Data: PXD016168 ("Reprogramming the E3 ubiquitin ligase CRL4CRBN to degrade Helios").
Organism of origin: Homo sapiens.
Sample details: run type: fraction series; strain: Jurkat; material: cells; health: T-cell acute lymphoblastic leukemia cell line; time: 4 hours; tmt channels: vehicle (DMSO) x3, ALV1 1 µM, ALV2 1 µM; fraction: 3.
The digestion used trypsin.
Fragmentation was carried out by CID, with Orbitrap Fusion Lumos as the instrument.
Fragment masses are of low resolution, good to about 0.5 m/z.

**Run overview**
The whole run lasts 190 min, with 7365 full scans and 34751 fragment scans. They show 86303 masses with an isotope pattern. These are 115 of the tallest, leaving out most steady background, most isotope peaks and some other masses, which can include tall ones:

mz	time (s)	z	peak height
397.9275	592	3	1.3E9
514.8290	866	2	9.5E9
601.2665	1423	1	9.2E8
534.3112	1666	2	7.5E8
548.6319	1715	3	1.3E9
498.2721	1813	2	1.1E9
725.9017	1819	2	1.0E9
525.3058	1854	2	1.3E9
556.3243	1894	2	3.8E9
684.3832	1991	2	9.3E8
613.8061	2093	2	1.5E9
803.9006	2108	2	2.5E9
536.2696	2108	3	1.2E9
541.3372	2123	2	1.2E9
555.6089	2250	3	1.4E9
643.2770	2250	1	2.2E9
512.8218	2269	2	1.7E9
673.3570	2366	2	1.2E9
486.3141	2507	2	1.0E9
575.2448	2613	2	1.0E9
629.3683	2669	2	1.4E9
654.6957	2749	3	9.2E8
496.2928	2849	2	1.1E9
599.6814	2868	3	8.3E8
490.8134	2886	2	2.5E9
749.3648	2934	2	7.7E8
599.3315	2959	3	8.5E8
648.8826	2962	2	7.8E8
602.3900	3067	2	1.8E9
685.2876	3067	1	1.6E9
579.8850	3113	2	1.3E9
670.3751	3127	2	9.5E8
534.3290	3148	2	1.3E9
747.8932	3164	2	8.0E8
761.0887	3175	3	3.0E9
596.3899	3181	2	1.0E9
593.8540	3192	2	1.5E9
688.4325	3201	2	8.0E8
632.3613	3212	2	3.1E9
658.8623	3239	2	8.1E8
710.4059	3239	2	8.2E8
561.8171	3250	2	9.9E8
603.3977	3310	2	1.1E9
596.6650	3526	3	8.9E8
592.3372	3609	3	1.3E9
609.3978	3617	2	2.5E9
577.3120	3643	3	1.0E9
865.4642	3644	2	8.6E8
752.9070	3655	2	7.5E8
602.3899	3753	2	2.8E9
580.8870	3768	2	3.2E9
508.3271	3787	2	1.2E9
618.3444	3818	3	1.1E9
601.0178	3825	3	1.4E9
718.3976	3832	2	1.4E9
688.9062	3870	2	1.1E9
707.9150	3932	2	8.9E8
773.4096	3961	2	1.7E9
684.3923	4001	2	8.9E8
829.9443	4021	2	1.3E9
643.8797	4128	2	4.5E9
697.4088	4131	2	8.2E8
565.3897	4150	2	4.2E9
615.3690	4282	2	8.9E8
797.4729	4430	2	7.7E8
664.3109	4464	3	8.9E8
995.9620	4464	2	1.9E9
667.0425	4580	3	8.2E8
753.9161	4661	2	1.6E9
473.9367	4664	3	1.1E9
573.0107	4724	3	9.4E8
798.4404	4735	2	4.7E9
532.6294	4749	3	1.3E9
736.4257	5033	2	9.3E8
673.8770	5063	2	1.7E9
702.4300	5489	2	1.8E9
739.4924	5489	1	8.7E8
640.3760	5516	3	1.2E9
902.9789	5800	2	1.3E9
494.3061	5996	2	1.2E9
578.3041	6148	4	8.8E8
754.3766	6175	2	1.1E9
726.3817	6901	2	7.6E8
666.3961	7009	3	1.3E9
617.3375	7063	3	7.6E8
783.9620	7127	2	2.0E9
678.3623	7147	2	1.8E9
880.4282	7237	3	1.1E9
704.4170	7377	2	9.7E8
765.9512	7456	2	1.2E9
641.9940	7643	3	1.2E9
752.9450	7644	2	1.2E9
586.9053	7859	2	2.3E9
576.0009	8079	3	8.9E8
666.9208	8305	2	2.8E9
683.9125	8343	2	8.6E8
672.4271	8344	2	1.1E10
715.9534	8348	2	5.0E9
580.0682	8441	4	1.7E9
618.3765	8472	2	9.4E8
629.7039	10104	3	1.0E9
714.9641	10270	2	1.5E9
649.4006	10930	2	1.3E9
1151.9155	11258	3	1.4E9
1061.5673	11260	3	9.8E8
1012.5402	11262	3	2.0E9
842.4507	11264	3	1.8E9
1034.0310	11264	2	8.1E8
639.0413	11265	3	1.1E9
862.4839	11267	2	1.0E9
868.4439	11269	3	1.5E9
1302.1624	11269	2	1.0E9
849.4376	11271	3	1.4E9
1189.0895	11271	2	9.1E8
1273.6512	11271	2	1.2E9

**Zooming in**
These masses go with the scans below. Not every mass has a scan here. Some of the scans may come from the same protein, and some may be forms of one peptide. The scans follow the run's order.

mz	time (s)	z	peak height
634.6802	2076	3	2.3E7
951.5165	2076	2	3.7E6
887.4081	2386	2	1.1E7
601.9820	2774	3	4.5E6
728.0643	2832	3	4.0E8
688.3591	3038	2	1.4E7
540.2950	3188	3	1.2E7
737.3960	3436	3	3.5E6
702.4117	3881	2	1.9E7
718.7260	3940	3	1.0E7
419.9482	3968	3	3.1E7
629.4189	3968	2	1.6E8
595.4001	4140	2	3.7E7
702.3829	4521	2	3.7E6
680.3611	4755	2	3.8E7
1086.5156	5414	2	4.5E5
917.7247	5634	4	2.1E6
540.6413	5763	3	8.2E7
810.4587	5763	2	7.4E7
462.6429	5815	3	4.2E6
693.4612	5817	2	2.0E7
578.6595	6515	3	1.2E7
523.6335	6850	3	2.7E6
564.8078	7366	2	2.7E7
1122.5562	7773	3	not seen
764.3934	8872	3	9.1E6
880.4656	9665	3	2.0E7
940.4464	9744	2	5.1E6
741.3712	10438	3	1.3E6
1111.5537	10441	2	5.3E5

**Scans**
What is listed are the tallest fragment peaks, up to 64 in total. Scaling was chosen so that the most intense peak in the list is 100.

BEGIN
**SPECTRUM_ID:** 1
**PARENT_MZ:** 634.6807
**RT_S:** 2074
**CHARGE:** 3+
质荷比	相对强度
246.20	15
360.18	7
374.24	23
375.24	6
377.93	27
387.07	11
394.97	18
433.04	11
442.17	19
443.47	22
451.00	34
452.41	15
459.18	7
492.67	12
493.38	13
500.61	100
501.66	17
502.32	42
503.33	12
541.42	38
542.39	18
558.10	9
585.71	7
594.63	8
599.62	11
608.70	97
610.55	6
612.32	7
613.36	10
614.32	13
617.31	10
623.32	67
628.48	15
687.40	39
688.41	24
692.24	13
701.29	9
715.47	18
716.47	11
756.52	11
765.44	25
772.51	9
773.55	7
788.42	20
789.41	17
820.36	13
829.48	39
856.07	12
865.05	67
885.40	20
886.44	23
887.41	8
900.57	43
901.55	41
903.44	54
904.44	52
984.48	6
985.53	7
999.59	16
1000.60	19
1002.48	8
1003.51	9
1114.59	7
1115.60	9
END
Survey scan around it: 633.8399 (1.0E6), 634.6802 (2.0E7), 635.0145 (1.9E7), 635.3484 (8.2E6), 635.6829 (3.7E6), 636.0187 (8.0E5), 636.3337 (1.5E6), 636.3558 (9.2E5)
Fragment matches:
246.20,y2
374.24,y3
502.32,y4
687.40,y6
788.42,y7
394.97,y7^2
903.44,y8
452.41,y8^2
1002.48,y9
594.63,y11^2
541.42,b3
628.48,b4
715.47,b5
772.51,b6
900.57,b7
451.00,b7^2
999.59,b8
500.61,b8^2
1114.59,b9
558.10,b9^2
608.70,b10^2
612.32,y5-H2O
613.36,y5-NH3
885.40,y8-H2O
886.44,y8-NH3
984.48,y9-H2O
985.53,y9-NH3
610.55,b4-H2O
375.24,y3 isotope
503.33,y4 isotope
542.39,b3 isotope
887.41,y8-NH3 isotope
Proposed sequence: [+229.1629]-VLVSSGQVDTGQQQAR
Reliability: very strong

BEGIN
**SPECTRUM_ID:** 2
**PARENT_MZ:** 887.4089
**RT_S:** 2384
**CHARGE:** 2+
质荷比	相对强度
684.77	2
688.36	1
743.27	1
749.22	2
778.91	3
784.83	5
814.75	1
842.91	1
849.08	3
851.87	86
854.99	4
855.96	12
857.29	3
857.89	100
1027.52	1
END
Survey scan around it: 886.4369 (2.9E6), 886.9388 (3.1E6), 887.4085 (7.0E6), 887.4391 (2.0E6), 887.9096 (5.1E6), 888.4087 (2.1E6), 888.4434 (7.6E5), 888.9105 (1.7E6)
Fragment matches: -
Proposed sequence: no reliable match

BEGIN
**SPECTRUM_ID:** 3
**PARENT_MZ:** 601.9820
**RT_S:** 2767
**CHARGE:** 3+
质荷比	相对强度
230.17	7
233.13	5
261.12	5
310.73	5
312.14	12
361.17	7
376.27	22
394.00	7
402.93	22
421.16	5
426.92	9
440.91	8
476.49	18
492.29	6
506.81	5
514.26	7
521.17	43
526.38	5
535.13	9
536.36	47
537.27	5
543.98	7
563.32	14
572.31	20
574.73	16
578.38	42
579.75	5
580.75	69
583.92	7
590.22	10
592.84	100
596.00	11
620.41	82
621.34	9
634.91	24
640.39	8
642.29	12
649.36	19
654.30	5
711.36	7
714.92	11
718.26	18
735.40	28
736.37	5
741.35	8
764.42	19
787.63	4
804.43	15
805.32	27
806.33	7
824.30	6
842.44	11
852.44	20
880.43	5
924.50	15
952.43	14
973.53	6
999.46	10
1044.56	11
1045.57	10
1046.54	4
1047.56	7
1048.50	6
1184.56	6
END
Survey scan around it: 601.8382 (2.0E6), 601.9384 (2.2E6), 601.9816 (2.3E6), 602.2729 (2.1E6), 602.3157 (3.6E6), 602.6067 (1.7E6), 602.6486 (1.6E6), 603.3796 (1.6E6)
Fragment matches:
376.27,y1
536.36,y2
649.36,y3
764.42,y4
924.50,y5
1184.56,y7
592.84,y7^2
642.29,y8^2
261.12,b3^2
620.41,b4
310.73,b4^2
880.43,b6
440.91,b6^2
578.38,b8^2
634.91,b9^2
714.92,b10^2
583.92,y7-H2O^2
521.17,b7^2 or b3
596.00,precursor-H2O^3
537.27,y2 isotope
621.34,b4 isotope
Proposed sequence: [+229.1629]-PGHVPYC[+57.0215]DLC[+57.0215]K[+229.1629]
Reliability: very strong

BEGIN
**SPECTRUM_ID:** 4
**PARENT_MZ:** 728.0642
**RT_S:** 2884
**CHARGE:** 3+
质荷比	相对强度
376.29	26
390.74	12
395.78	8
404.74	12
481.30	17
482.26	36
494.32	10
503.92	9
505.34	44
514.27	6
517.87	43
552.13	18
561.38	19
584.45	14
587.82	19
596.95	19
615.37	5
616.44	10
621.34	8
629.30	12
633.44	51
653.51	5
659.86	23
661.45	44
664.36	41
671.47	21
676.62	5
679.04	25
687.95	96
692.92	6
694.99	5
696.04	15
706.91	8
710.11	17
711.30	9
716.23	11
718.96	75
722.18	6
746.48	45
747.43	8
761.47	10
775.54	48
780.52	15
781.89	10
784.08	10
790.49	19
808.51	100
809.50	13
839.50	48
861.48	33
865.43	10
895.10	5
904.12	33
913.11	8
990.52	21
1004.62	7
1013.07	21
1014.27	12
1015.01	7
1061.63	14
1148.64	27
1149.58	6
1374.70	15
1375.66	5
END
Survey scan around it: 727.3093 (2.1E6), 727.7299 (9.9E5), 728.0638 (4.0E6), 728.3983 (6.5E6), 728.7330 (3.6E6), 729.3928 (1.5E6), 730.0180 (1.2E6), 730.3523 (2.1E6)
Fragment matches:
376.29,y1
505.34,y2
633.44,y3
746.48,y4
861.48,y5
990.52,y6
1061.63,y7
1148.64,y8
1374.70,y10
687.95,y10^2
584.45,b3
671.47,b4
808.51,b5
404.74,b5^2
517.87,b7^2
561.38,b8^2
596.95,b9^2
661.45,b10^2
718.96,b11^2
775.54,b12^2
839.50,b13^2
904.12,b14^2
615.37,y3-H2O
616.44,y3-NH3
679.04,y10-H2O^2
653.51,b4-H2O
790.49,b5-H2O
587.82,b9-H2O^2
710.11,b11-H2O^2
895.10,b14-H2O^2
780.52,a5
722.18,precursor-H2O^3
747.43,y4 isotope
809.50,b5 isotope
1149.58,y8 isotope
1375.66,y10 isotope
Proposed sequence: [+229.1629]-LIQSHPESAEDLQEK[+229.1629]
Reliability: very strong

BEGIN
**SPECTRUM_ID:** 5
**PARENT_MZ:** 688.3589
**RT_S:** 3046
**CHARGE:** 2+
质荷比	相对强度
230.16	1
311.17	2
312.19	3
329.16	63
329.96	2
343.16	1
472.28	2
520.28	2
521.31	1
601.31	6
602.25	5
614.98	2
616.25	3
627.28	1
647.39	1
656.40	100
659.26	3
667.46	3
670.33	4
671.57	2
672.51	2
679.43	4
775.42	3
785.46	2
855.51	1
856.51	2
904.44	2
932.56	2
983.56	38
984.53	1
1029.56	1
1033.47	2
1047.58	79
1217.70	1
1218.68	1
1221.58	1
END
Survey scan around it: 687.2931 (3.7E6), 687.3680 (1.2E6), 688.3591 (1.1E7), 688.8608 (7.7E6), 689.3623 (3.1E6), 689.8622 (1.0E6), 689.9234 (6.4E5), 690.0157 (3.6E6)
Fragment matches:
329.16,y3
775.42,y7
1033.47,y9
472.28,b2
601.31,b3
672.51,b4
785.46,b5
932.56,b6
1047.58,b7
311.17,y3-H2O
312.19,y3-NH3
1029.56,b7-H2O
679.43,precursor-H2O^2
Proposed sequence: [+229.1629]-IEEALM[+15.9949]DPGR
Reliability: very strong

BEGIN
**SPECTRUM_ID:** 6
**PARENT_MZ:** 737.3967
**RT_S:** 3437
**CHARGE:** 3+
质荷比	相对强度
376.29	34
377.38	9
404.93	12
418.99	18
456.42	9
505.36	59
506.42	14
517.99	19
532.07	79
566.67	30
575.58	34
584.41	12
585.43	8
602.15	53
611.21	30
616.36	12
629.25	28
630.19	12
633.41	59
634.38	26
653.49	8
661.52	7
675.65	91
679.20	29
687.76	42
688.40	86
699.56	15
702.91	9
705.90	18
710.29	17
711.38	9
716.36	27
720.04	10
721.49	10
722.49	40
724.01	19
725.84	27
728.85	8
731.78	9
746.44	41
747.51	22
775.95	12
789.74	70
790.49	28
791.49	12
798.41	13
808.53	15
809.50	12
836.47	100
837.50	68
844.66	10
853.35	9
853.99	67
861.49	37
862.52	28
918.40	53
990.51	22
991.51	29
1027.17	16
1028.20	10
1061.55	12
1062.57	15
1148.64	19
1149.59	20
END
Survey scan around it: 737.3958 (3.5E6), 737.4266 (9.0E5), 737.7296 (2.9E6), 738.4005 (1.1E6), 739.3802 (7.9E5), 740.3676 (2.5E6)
Compared with scan 4, the neutral mass is about 28.00 Da heavier. Shared peaks include that scan's y2, y3, y4, y5, y6, y7, y8 and y10^2. Shifted by that mass, divided by the ion's charge: that scan's b4 to 699.56, b5 to 836.47, b5^2 to 418.99, b7^2 to 532.07, b8^2 to 575.58.
Fragment matches:
376.29,y1
505.36,y2
633.41,y3
746.44,y4
861.49,y5
990.51,y6
1061.55,y7
1148.64,y8
687.76,y10^2
456.42,b2
584.41,b3
699.56,b4
836.47,b5
418.99,b5^2
1062.57,b7
532.07,b7^2
1149.59,b8
575.58,b8^2
611.21,b9^2
675.65,b10^2
789.74,b12^2
853.35,b13^2
918.40,b14^2
616.36,y3-NH3
724.01,b11-H2O^2
808.53,a5
377.38,y1 isotope
506.42,y2 isotope
634.38,y3 isotope
747.51,y4 isotope
837.50,b5 isotope
Proposed sequence: [+229.1629]-LIQS[+27.9949]HPESAEDLQEK[+229.1629]
Reliability: strong

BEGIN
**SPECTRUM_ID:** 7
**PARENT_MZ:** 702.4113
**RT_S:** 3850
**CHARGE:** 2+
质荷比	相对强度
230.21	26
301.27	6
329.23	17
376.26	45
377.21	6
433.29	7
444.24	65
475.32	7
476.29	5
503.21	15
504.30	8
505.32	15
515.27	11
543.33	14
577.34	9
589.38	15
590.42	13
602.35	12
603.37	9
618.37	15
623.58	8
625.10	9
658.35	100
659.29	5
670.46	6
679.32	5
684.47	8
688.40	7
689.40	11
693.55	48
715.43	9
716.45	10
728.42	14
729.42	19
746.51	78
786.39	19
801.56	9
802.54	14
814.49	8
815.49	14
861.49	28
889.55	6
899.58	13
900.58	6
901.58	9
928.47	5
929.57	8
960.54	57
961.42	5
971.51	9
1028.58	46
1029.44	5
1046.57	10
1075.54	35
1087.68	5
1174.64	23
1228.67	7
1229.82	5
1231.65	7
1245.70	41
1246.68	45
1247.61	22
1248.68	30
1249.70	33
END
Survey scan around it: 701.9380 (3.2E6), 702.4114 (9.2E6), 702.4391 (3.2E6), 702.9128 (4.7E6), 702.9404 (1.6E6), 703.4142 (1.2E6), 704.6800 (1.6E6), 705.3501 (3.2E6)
Fragment matches:
376.26,y1
505.32,y2
618.37,y3
746.51,y4
861.49,y5
960.54,y6
1075.54,y7
329.23,b1
444.24,b2
543.33,b3
658.35,b4
786.39,b5
899.58,b6
1028.58,b7
728.42,y4-H2O
729.42,y4-NH3
301.27,a1
515.27,a3
693.55,precursor-H2O^2
377.21,y1 isotope
659.29,b4 isotope
900.58,b6 isotope
961.42,y6 isotope
1029.44,b7 isotope
Proposed sequence: [+229.1629]-VDVDQLEK[+229.1629]
Reliability: very strong

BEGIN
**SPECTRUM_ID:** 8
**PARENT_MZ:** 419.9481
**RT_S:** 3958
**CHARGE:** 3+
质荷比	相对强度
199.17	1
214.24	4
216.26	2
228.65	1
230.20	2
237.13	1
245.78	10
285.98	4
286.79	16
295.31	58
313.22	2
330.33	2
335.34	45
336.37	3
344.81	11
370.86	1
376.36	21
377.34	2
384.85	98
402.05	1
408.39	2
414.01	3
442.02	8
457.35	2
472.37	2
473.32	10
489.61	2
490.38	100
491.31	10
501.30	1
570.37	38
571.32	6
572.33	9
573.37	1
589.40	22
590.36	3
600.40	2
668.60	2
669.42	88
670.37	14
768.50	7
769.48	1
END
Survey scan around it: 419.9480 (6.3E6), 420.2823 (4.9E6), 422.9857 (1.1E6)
Fragment matches:
376.36,y1
490.38,y2
245.78,y2^2
589.40,y3
295.31,y3^2
344.81,y4^2
570.37,b3
669.42,b4
335.34,b4^2
768.50,b5
384.85,b5^2
442.02,b6^2
473.32,y2-NH3
572.33,y3-NH3
414.01,precursor-H2O^3
377.34,y1 isotope
491.31,y2 isotope
573.37,y3-NH3 isotope
590.36,y3 isotope
670.37,b4 isotope
769.48,b5 isotope
Proposed sequence: [+229.1629]-LVQVVNK[+229.1629]
Reliability: very strong

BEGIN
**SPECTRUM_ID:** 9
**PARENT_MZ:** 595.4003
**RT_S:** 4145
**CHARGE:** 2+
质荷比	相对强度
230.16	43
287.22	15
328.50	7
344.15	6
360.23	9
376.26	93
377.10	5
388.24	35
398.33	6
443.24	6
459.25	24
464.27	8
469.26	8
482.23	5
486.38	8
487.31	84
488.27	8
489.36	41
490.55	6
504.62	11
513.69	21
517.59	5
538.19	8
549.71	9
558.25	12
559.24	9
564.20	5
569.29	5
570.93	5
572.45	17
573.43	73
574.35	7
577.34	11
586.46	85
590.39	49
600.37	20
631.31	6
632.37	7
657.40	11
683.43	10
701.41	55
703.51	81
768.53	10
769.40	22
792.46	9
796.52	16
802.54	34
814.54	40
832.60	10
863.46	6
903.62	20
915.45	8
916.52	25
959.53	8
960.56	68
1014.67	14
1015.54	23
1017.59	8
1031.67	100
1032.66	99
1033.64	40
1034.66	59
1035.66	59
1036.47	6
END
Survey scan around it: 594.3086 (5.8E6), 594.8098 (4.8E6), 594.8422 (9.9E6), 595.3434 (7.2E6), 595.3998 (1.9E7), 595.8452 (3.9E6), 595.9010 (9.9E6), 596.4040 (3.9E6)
Fragment matches:
376.26,y1
489.36,y2
590.39,y3
703.51,y4
802.54,y5
903.62,y6
287.22,b1
388.24,b2
487.31,b3
600.37,b4
701.41,b5
814.54,b6
573.43,y3-NH3
469.26,b3-H2O
683.43,b5-H2O
796.52,b6-H2O
360.23,a2
459.25,a3
572.45,y3-H2O or a4
586.46,precursor-H2O^2
377.10,y1 isotope
488.27,b3 isotope
490.55,y2 isotope
574.35,y3-NH3 isotope
Proposed sequence: [+229.1629]-GTVLTIK[+229.1629]
Reliability: very strong

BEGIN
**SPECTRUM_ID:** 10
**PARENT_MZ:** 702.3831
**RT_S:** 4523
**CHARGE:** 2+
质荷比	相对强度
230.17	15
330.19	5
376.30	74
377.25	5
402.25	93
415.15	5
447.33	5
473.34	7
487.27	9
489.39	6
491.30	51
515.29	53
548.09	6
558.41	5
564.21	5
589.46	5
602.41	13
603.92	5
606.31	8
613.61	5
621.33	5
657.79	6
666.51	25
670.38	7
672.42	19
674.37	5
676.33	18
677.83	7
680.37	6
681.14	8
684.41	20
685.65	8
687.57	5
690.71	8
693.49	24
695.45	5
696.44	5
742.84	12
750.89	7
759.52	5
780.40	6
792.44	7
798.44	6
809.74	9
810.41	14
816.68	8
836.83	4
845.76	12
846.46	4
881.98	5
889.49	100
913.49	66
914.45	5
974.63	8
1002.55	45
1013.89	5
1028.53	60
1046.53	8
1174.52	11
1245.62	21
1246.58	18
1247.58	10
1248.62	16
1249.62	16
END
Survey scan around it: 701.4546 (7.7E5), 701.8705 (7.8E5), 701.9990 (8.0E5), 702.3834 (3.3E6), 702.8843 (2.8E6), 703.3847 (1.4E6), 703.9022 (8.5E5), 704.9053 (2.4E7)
Fragment matches:
376.30,y1
491.30,y2
606.31,y3
792.44,y4
889.49,y5
1002.55,y6
402.25,b2
515.29,b3
798.44,b5
913.49,b6
1028.53,b7
473.34,y2-H2O
780.40,b5-H2O
487.27,a3
693.49,precursor-H2O^2
377.25,y1 isotope
914.45,b6 isotope
Proposed sequence: [+229.1629]-GDIPWDDK[+229.1629]
Reliability: very strong

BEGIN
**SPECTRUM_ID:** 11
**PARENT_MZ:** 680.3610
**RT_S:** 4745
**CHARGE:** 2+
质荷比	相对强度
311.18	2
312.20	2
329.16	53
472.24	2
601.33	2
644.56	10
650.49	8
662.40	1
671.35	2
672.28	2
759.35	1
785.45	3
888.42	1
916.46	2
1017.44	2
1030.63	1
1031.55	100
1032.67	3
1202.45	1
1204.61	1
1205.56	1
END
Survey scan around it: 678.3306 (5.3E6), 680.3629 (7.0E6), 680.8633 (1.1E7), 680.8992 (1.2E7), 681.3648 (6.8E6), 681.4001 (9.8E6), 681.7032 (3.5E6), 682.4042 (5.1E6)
Compared with scan 5, the neutral mass is about 16.00 Da lighter. The peaks in common include that scan's b2, b3, b5 and y3. Shifted by that mass: scan 5's b6 to 916.46, b7 to 1031.55.
Fragment matches:
329.16,y3
472.24,b2
601.33,b3
785.45,b5
916.46,b6
1031.55,b7
311.18,y3-H2O
312.20,y3-NH3
1032.67,b7 isotope
Proposed sequence: [+229.1629]-IEEALMDPGR
Reliability: very strong

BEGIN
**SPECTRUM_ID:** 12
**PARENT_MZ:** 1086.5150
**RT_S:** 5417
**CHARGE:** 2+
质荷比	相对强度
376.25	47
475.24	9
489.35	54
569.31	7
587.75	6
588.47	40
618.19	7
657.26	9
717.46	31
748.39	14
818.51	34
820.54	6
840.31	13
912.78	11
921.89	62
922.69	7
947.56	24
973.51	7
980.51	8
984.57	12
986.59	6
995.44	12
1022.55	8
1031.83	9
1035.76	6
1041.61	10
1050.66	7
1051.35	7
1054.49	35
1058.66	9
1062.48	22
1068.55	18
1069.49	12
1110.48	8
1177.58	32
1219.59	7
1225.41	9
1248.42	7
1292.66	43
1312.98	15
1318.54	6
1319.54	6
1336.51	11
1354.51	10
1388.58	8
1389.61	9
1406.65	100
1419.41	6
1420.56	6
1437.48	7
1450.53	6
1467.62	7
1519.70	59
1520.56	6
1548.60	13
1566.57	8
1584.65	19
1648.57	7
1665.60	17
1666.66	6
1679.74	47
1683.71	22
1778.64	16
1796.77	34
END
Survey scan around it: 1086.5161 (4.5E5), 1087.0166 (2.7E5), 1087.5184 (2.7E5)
Fragment matches:
376.25,y1
489.35,y2
588.47,y3
717.46,y4
818.51,y5
947.56,y6
1062.48,y7
1177.58,y8
1292.66,y9
1406.65,y10
1519.70,y11
1679.74,y12
840.31,y12^2
921.89,y13^2
995.44,b8
1110.48,b9
1225.41,b10
1354.51,b11
1584.65,b13
1683.71,b14
1796.77,b15
1388.58,y10-H2O
1389.61,y10-NH3
475.24,b4-H2O
748.39,b6-H2O
1336.51,b11-H2O
1437.48,b12-H2O
1566.57,b13-H2O
1665.60,b14-H2O
1778.64,b15-H2O
1520.56,y11 isotope
Proposed sequence: ETVYC[+57.0215]LNDDDETEVLK[+229.1629]
Reliability: very strong

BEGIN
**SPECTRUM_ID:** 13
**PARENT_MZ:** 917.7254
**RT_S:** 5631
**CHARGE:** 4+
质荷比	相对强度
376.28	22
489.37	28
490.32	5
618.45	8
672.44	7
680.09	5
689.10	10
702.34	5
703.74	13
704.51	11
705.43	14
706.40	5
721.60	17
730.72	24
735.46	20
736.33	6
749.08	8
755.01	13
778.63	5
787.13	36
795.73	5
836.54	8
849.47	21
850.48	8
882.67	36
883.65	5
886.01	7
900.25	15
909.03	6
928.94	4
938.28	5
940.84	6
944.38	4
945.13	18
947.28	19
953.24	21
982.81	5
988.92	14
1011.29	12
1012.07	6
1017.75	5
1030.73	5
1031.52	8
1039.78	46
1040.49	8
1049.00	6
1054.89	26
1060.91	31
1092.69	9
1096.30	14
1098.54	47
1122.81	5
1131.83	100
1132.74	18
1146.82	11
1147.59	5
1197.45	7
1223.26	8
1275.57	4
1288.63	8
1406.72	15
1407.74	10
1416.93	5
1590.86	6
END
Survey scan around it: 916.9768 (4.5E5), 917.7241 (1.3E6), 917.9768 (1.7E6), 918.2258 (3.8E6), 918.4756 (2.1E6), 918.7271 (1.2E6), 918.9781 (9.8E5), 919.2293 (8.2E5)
Fragment matches:
376.28,y1
489.37,y2
618.45,y3
705.43,y4
836.54,y5
1406.72,y10
882.67,y11^2
947.28,y12^2
1011.29,y13^2
1039.78,y14^2
1096.30,y15^2
1146.82,y16^2
940.84,y21^3
735.46,b4
849.47,b5
1147.59,b8
1275.57,b9
689.10,b10^2
1590.86,b12
953.24,b15^2
1131.83,b16^2
1288.63,b19^2
1416.93,b21^2
1030.73,y14-H2O^2
490.32,y2 isotope
706.40,y4 isotope
736.33,b4 isotope
850.48,b5 isotope
1407.74,y10 isotope
Proposed sequence: [+229.1629]-DQYVNPNSQTTLGQEK[+229.1629]PSEQEMSEIK[+229.1629]
Reliability: very strong

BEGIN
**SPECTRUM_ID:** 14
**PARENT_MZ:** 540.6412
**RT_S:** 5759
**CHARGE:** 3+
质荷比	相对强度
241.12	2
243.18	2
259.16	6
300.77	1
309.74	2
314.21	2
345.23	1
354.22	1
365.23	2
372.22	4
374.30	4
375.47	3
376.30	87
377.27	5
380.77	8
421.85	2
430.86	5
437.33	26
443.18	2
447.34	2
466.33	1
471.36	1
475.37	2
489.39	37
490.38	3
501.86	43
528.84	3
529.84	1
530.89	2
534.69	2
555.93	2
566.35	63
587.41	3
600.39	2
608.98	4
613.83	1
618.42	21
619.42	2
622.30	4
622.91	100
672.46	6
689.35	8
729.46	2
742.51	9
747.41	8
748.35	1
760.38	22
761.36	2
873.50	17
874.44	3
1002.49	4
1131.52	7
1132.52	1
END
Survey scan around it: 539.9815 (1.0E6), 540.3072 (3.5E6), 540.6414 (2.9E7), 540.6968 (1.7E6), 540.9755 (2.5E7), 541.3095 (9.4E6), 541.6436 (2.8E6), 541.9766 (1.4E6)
Fragment matches:
376.30,y1
489.39,y2
618.42,y3
747.41,y4
374.30,y4^2
430.86,y5^2
689.35,b4
760.38,b5
380.77,b5^2
873.50,b6
437.33,b6^2
1002.49,b7
501.86,b7^2
1131.52,b8
566.35,b8^2
622.91,b9^2
421.85,y5-H2O^2
742.51,b5-H2O
377.27,y1 isotope
490.38,y2 isotope
619.42,y3 isotope
748.35,y4 isotope
761.36,b5 isotope
874.44,b6 isotope
1132.52,b8 isotope
Proposed sequence: [+229.1629]-AC[+57.0215]EVALEEIK[+229.1629]
Reliability: very strong

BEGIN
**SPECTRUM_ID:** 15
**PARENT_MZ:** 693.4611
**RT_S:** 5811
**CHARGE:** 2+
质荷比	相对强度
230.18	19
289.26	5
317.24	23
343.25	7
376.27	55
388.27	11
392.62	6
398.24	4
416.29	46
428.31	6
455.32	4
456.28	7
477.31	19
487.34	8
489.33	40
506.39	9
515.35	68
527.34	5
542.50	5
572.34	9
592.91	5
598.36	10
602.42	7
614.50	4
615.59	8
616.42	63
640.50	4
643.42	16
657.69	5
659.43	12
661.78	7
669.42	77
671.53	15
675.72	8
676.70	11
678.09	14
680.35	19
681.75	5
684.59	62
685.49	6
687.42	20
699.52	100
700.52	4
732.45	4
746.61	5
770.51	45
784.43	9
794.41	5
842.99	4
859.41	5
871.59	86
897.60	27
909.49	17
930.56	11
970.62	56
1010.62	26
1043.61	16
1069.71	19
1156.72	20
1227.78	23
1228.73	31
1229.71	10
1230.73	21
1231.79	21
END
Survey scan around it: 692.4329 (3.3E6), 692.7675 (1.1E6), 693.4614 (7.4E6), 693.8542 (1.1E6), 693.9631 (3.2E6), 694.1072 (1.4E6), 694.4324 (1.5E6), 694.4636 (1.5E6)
Fragment matches:
376.27,y1
489.33,y2
602.42,y3
699.52,y4
770.51,y5
871.59,y6
970.62,y7
1069.71,y8
317.24,b1
416.29,b2
515.35,b3
616.42,b4
687.42,b5
784.43,b6
897.60,b7
1010.62,b8
398.24,b2-H2O
598.36,b4-H2O
669.42,b5-H2O
289.26,a1
388.27,a2
487.34,a3
659.43,a5
684.59,precursor-H2O^2
700.52,y4 isotope
Proposed sequence: [+229.1629]-SVVTAPIIK[+229.1629]
Reliability: very strong

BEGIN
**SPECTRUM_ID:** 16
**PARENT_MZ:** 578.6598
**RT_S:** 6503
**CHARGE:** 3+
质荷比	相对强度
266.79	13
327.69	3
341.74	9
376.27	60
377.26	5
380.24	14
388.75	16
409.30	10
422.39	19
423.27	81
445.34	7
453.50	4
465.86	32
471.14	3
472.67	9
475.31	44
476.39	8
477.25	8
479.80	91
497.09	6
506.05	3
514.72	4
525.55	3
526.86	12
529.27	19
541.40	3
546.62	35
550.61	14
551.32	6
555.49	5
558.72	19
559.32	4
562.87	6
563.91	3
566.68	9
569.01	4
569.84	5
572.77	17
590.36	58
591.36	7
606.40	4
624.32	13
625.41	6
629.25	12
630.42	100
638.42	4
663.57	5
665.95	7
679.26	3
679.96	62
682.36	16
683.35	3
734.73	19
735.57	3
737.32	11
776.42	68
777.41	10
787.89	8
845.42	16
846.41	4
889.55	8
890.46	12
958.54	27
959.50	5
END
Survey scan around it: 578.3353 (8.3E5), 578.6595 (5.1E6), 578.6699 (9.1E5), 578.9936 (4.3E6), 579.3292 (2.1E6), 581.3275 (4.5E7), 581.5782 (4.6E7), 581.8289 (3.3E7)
Fragment matches:
376.27,y1
475.31,y2
590.36,y3
776.42,y4
388.75,y4^2
889.55,y5
445.34,y5^2
526.86,y6^2
682.36,b4
341.74,b4^2
845.42,b5
423.27,b5^2
958.54,b6
479.80,b6^2
630.42,b8^2
679.96,b9^2
551.32,b3-H2O
377.26,y1 isotope
476.39,y2 isotope
591.36,y3 isotope
683.35,b4 isotope
777.41,y4 isotope
846.41,b5 isotope
959.50,b6 isotope
Proposed sequence: [+229.1629]-DHSIYIWDVK[+229.1629]
Reliability: very strong

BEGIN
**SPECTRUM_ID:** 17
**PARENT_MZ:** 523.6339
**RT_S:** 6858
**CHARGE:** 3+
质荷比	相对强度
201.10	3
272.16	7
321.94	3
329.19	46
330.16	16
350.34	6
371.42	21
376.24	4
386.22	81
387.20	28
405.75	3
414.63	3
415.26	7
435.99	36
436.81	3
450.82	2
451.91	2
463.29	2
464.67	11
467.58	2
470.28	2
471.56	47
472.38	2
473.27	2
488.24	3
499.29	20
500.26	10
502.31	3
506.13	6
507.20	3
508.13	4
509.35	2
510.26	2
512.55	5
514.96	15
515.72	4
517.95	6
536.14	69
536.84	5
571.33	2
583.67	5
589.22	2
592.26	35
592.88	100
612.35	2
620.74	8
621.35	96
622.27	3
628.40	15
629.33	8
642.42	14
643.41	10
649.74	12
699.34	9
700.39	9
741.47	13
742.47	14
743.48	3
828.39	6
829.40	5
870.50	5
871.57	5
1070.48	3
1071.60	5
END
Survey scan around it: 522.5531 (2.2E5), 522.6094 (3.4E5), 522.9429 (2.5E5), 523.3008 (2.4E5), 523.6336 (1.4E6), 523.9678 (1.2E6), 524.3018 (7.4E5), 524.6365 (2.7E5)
Fragment matches:
272.16,y2
329.19,y3
386.22,y4
499.29,y5
628.40,y6
699.34,y7
350.34,y7^2
828.39,y8
414.63,y8^2
464.67,y9^2
571.33,b3
642.42,b4
741.47,b5
371.42,b5^2
870.50,b6
435.99,b6^2
471.56,b7^2
1070.48,b8
536.14,b8^2
592.26,b9^2
649.74,b11^2
405.75,y8-H2O^2
387.20,y4 isotope
629.33,y6 isotope
Proposed sequence: [+229.1629]-EVLAVEAELGGPR
Reliability: very strong

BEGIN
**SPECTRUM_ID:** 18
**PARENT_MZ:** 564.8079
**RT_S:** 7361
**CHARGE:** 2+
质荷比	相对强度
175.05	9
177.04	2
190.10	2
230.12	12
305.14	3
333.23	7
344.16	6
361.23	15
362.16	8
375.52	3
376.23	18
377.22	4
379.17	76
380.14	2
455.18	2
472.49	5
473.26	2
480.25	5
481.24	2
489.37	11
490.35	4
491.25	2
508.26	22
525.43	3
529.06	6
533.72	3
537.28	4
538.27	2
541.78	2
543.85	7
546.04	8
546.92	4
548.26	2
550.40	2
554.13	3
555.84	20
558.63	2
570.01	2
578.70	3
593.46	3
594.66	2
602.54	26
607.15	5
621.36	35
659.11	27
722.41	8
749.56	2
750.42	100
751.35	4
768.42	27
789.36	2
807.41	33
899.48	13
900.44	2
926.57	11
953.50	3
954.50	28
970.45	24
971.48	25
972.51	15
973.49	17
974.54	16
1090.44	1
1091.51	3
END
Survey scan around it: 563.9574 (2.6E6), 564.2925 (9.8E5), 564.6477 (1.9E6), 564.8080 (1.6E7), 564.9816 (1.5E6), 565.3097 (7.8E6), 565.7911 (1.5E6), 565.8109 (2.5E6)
Fragment matches:
175.05,y1
379.17,y3
768.42,y6
361.23,b1
750.42,b4
807.41,b5
954.50,b6
305.14,y2-NH3
789.36,b5-H2O
333.23,a1
480.25,a2
593.46,a3
722.41,a4
508.26,y4 or b2
621.36,y5 or b3
555.84,precursor-H2O^2
380.14,y3 isotope
Proposed sequence: [+229.1629]-MFLEGFR
Reliability: very strong

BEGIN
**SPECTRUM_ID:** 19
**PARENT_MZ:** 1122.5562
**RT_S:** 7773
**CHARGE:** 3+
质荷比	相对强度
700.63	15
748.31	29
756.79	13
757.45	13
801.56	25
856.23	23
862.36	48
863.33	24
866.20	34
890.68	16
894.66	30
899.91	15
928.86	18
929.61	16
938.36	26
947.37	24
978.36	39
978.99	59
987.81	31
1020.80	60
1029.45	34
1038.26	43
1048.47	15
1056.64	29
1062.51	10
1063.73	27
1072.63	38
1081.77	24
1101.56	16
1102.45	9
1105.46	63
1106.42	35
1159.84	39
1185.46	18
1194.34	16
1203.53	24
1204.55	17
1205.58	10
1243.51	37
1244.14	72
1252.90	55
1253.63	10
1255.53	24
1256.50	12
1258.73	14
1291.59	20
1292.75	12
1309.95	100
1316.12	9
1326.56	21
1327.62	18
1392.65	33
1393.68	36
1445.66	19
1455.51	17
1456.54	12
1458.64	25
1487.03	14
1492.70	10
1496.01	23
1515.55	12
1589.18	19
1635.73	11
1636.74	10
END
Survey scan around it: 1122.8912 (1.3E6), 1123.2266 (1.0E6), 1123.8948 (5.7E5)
Fragment matches:
1255.53,y8
1326.56,y9
1455.51,y10
856.23,b13^2
899.91,b14^2
1020.80,b16^2
1185.46,b19^2
1258.73,b20^2
1316.12,b21^2
1445.66,b23^2
1496.01,b24^2
890.68,b14-H2O^2
1256.50,y8 isotope
1327.62,y9 isotope
1456.54,y10 isotope
Proposed sequence: [+229.1629]-HPVTVYNVSNLQESLEAEEM[+15.9949]DEETK[+229.1629]
Reliability: strong

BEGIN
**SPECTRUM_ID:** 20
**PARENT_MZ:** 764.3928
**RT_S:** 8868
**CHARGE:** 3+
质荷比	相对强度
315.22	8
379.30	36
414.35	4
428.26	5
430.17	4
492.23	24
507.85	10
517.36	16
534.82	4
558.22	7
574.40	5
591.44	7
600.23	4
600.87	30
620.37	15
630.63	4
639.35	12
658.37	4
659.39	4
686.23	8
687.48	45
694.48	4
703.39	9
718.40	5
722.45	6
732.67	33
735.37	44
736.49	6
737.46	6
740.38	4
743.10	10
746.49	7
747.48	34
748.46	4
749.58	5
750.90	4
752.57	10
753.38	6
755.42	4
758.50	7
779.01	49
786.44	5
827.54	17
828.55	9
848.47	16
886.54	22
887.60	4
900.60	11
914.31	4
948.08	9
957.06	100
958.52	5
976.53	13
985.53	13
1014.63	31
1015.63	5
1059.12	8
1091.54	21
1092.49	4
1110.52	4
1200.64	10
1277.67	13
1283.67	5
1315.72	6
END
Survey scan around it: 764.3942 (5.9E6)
Fragment matches:
379.30,y3
492.23,y4
620.37,y5
735.37,y6
848.47,y7
976.53,y8
1091.54,y9
1277.67,y10
639.35,y10^2
703.39,y11^2
517.36,b3
574.40,b4
687.48,b5
758.50,b6
886.54,b7
1014.63,b8
507.85,b8^2
1200.64,b9
600.87,b9^2
1315.72,b10
658.37,b10^2
722.45,b11^2
779.01,b12^2
900.60,b14^2
957.06,b15^2
985.53,b16^2
1059.12,b17^2
718.40,y6-NH3
958.52,y8-H2O
694.48,y11-H2O^2
827.54,b13-H2O^2
948.08,b15-H2O^2
736.49,y6 isotope
887.60,b7 isotope
1015.63,b8 isotope
1092.49,y9 isotope
Proposed sequence: [+229.1629]-STVGLAQQWDQLDQLGM[+15.9949]R
Reliability: very strong

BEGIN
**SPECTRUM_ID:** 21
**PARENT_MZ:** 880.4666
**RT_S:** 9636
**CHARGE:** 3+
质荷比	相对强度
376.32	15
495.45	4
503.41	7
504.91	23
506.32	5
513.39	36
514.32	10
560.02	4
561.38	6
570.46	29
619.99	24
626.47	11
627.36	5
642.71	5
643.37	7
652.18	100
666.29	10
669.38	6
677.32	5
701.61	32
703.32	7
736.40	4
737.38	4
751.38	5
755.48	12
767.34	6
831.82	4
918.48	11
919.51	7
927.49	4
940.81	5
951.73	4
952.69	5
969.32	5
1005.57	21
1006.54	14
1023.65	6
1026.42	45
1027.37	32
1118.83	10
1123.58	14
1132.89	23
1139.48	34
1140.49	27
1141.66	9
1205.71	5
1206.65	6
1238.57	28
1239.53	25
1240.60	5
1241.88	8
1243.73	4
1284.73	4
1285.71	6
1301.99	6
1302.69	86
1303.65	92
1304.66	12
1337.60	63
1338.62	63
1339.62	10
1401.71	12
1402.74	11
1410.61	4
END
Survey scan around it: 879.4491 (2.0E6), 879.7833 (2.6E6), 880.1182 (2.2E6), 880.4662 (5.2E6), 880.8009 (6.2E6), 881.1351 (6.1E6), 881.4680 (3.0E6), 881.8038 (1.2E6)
Fragment matches:
376.32,y1
513.39,y2
626.47,y3
755.48,y4
918.48,y5
1005.57,y6
503.41,y6^2
560.02,y7^2
1205.71,y8
1302.69,y9
652.18,y9^2
1401.71,y10
701.61,y10^2
751.38,y11^2
506.32,b2
666.29,b3
767.34,b4
969.32,b6
1026.42,b7
1139.48,b8
570.46,b8^2
1238.57,b9
619.99,b9^2
1337.60,b10
669.38,b10^2
1132.89,b18^2
737.38,y4-H2O
1284.73,y9-H2O
1285.71,y9-NH3
1123.58,b18-H2O^2
514.32,y2 isotope
627.36,y3 isotope
919.51,y5 isotope
1006.54,y6 isotope
1027.37,b7 isotope
1140.49,b8 isotope
1239.53,b9 isotope
1338.62,b10 isotope
1402.74,y10 isotope
Proposed sequence: [+229.1629]-EFC[+57.0215]TDSGLVVPSISYELHK[+229.1629]
Reliability: very strong

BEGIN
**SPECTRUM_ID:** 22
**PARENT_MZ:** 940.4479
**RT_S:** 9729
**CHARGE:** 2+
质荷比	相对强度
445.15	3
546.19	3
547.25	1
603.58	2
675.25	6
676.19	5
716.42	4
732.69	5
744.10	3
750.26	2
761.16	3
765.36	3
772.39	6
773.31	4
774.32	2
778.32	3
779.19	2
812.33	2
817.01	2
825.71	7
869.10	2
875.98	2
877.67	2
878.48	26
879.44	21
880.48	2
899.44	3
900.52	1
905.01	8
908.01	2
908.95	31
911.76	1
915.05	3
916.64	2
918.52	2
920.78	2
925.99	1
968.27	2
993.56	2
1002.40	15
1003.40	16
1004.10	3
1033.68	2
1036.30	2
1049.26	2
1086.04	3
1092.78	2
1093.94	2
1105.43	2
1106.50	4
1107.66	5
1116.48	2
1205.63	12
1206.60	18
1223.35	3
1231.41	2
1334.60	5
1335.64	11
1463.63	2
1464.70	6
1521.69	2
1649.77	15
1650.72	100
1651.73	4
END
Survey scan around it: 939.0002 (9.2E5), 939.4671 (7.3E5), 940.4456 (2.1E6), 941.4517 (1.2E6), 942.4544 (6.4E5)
Fragment matches:
546.19,y5
675.25,y6
1002.40,y9
765.36,b5
878.48,b6
1106.50,b8
1205.63,b9
1334.60,b10
1649.77,b13
Proposed sequence: [+229.1629]-SLGYDLPMVEEGEPD
Reliability: very strong

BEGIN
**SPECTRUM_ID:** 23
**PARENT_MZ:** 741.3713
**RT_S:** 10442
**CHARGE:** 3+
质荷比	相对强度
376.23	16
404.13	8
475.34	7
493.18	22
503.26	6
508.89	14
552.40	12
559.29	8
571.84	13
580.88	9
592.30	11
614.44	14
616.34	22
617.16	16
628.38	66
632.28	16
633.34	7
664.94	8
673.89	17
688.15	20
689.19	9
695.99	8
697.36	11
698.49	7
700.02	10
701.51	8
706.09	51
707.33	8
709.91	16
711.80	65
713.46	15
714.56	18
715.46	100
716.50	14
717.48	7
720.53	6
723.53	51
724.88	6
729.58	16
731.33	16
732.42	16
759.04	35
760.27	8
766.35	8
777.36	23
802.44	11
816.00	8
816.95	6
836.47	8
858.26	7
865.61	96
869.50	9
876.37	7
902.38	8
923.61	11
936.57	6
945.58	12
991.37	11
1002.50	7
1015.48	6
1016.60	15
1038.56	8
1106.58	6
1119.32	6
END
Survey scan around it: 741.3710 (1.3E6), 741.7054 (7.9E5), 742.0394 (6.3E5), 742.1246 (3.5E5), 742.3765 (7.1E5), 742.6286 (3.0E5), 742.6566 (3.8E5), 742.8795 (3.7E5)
Fragment matches:
493.18,y4
592.30,y5
706.09,y6
777.36,y7
876.37,y8
991.37,y9
614.44,b4
715.46,b5
869.50,b7
1016.60,b8
580.88,b10^2
616.34,b11^2
673.89,b12^2
723.53,b13^2
759.04,b14^2
816.00,b15^2
865.61,b16^2
945.58,b17^2
1002.50,b18^2
571.84,b10-H2O^2
664.94,b12-H2O^2
714.56,b13-H2O^2
936.57,b17-H2O^2
716.50,b5 isotope
Proposed sequence: [+229.1629]-LASLTPGFSGADVANVC[+57.0215]NEA
Reliability: very strong

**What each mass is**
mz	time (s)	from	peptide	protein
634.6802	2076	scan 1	[+229.1629]-VLVSSGQVDTGQQQAR	WDR62
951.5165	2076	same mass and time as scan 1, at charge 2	[+229.1629]-VLVSSGQVDTGQQQAR	WDR62
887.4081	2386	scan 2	unknown	-
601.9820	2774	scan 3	[+229.1629]-PGHVPYC[+57.0215]DLC[+57.0215]K[+229.1629]	ZFYVE1
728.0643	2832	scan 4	[+229.1629]-LIQSHPESAEDLQEK[+229.1629]	SPTAN1
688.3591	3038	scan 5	[+229.1629]-IEEALM[+15.9949]DPGR	PDCD11
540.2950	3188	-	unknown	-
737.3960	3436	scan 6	[+229.1629]-LIQS[+27.9949]HPESAEDLQEK[+229.1629]	SPTAN1
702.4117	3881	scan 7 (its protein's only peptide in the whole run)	[+229.1629]-VDVDQLEK[+229.1629]	CENPX (rests on one peptide)
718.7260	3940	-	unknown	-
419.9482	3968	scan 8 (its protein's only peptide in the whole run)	[+229.1629]-LVQVVNK[+229.1629]	CEBPZ (rests on one peptide)
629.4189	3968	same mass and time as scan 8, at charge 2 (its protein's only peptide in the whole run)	[+229.1629]-LVQVVNK[+229.1629]	CEBPZ (rests on one peptide)
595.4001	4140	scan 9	[+229.1629]-GTVLTIK[+229.1629]	PDCD11
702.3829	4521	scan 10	[+229.1629]-GDIPWDDK[+229.1629]	AFG3L2
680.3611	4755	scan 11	[+229.1629]-IEEALMDPGR	PDCD11
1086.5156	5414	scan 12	ETVYC[+57.0215]LNDDDETEVLK[+229.1629]	XRCC5
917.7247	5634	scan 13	[+229.1629]-DQYVNPNSQTTLGQEK[+229.1629]PSEQEMSEIK[+229.1629]	ARFGEF1
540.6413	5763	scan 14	[+229.1629]-AC[+57.0215]EVALEEIK[+229.1629]	ARFGEF1
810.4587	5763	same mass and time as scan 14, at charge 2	[+229.1629]-AC[+57.0215]EVALEEIK[+229.1629]	ARFGEF1
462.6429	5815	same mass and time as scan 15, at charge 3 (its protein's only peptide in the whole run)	[+229.1629]-SVVTAPIIK[+229.1629]	NFRKB (rests on one peptide)
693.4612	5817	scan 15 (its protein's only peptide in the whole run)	[+229.1629]-SVVTAPIIK[+229.1629]	NFRKB (rests on one peptide)
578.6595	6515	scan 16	[+229.1629]-DHSIYIWDVK[+229.1629]	WDR62
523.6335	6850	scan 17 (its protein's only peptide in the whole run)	[+229.1629]-EVLAVEAELGGPR	REX1BD (rests on one peptide)
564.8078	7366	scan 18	[+229.1629]-MFLEGFR	ARFGEF1
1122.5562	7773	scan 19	[+229.1629]-HPVTVYNVSNLQESLEAEEM[+15.9949]DEETK[+229.1629]	ZFYVE1
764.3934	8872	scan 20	[+229.1629]-STVGLAQQWDQLDQLGM[+15.9949]R	SPTAN1
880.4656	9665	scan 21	[+229.1629]-EFC[+57.0215]TDSGLVVPSISYELHK[+229.1629]	EDC3
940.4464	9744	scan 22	[+229.1629]-SLGYDLPMVEEGEPD	SPTAN1
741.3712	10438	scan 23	[+229.1629]-LASLTPGFSGADVANVC[+57.0215]NEA	AFG3L2
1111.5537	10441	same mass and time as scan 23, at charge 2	[+229.1629]-LASLTPGFSGADVANVC[+57.0215]NEA	AFG3L2

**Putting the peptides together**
- Scans 1 and 16: 2 peptides of WD repeat-containing protein 62 (WDR62, O43379). These scans cover residues 380-389 and 1432-1447 of its 1518 residues.
- Scans 3 and 19: 2 peptides of Zinc finger FYVE domain-containing protein 1 (ZFYVE1, Q9HBF4). These scans cover residues 65-75 and 116-140 of its 777 residues.
- Scans 4, 6, 20 and 22: 3 peptides of Spectrin alpha chain, non-erythrocytic 1 (SPTAN1, Q13813). These scans cover residues 1299-1313, 2286-2303 and 2354-2368 of its 2472 residues.
- Scans 5, 9 and 11: 2 peptides of Protein RRP5 homolog (PDCD11, Q14690). These scans cover residues 458-464 and 1591-1600 of its 1871 residues.
- Scans 10 and 23: 2 peptides of Mitochondrial inner membrane m-AAA protease component AFG3L2 (AFG3L2, Q9Y4W6). These scans cover residues 134-141 and 509-528 of its 797 residues.
- Scans 13, 14 and 18: 3 peptides of Brefeldin A-inhibited guanine nucleotide-exchange protein 1 (ARFGEF1, Q9Y6D6). These scans cover residues 36-45, 629-654 and 783-789 of its 1849 residues.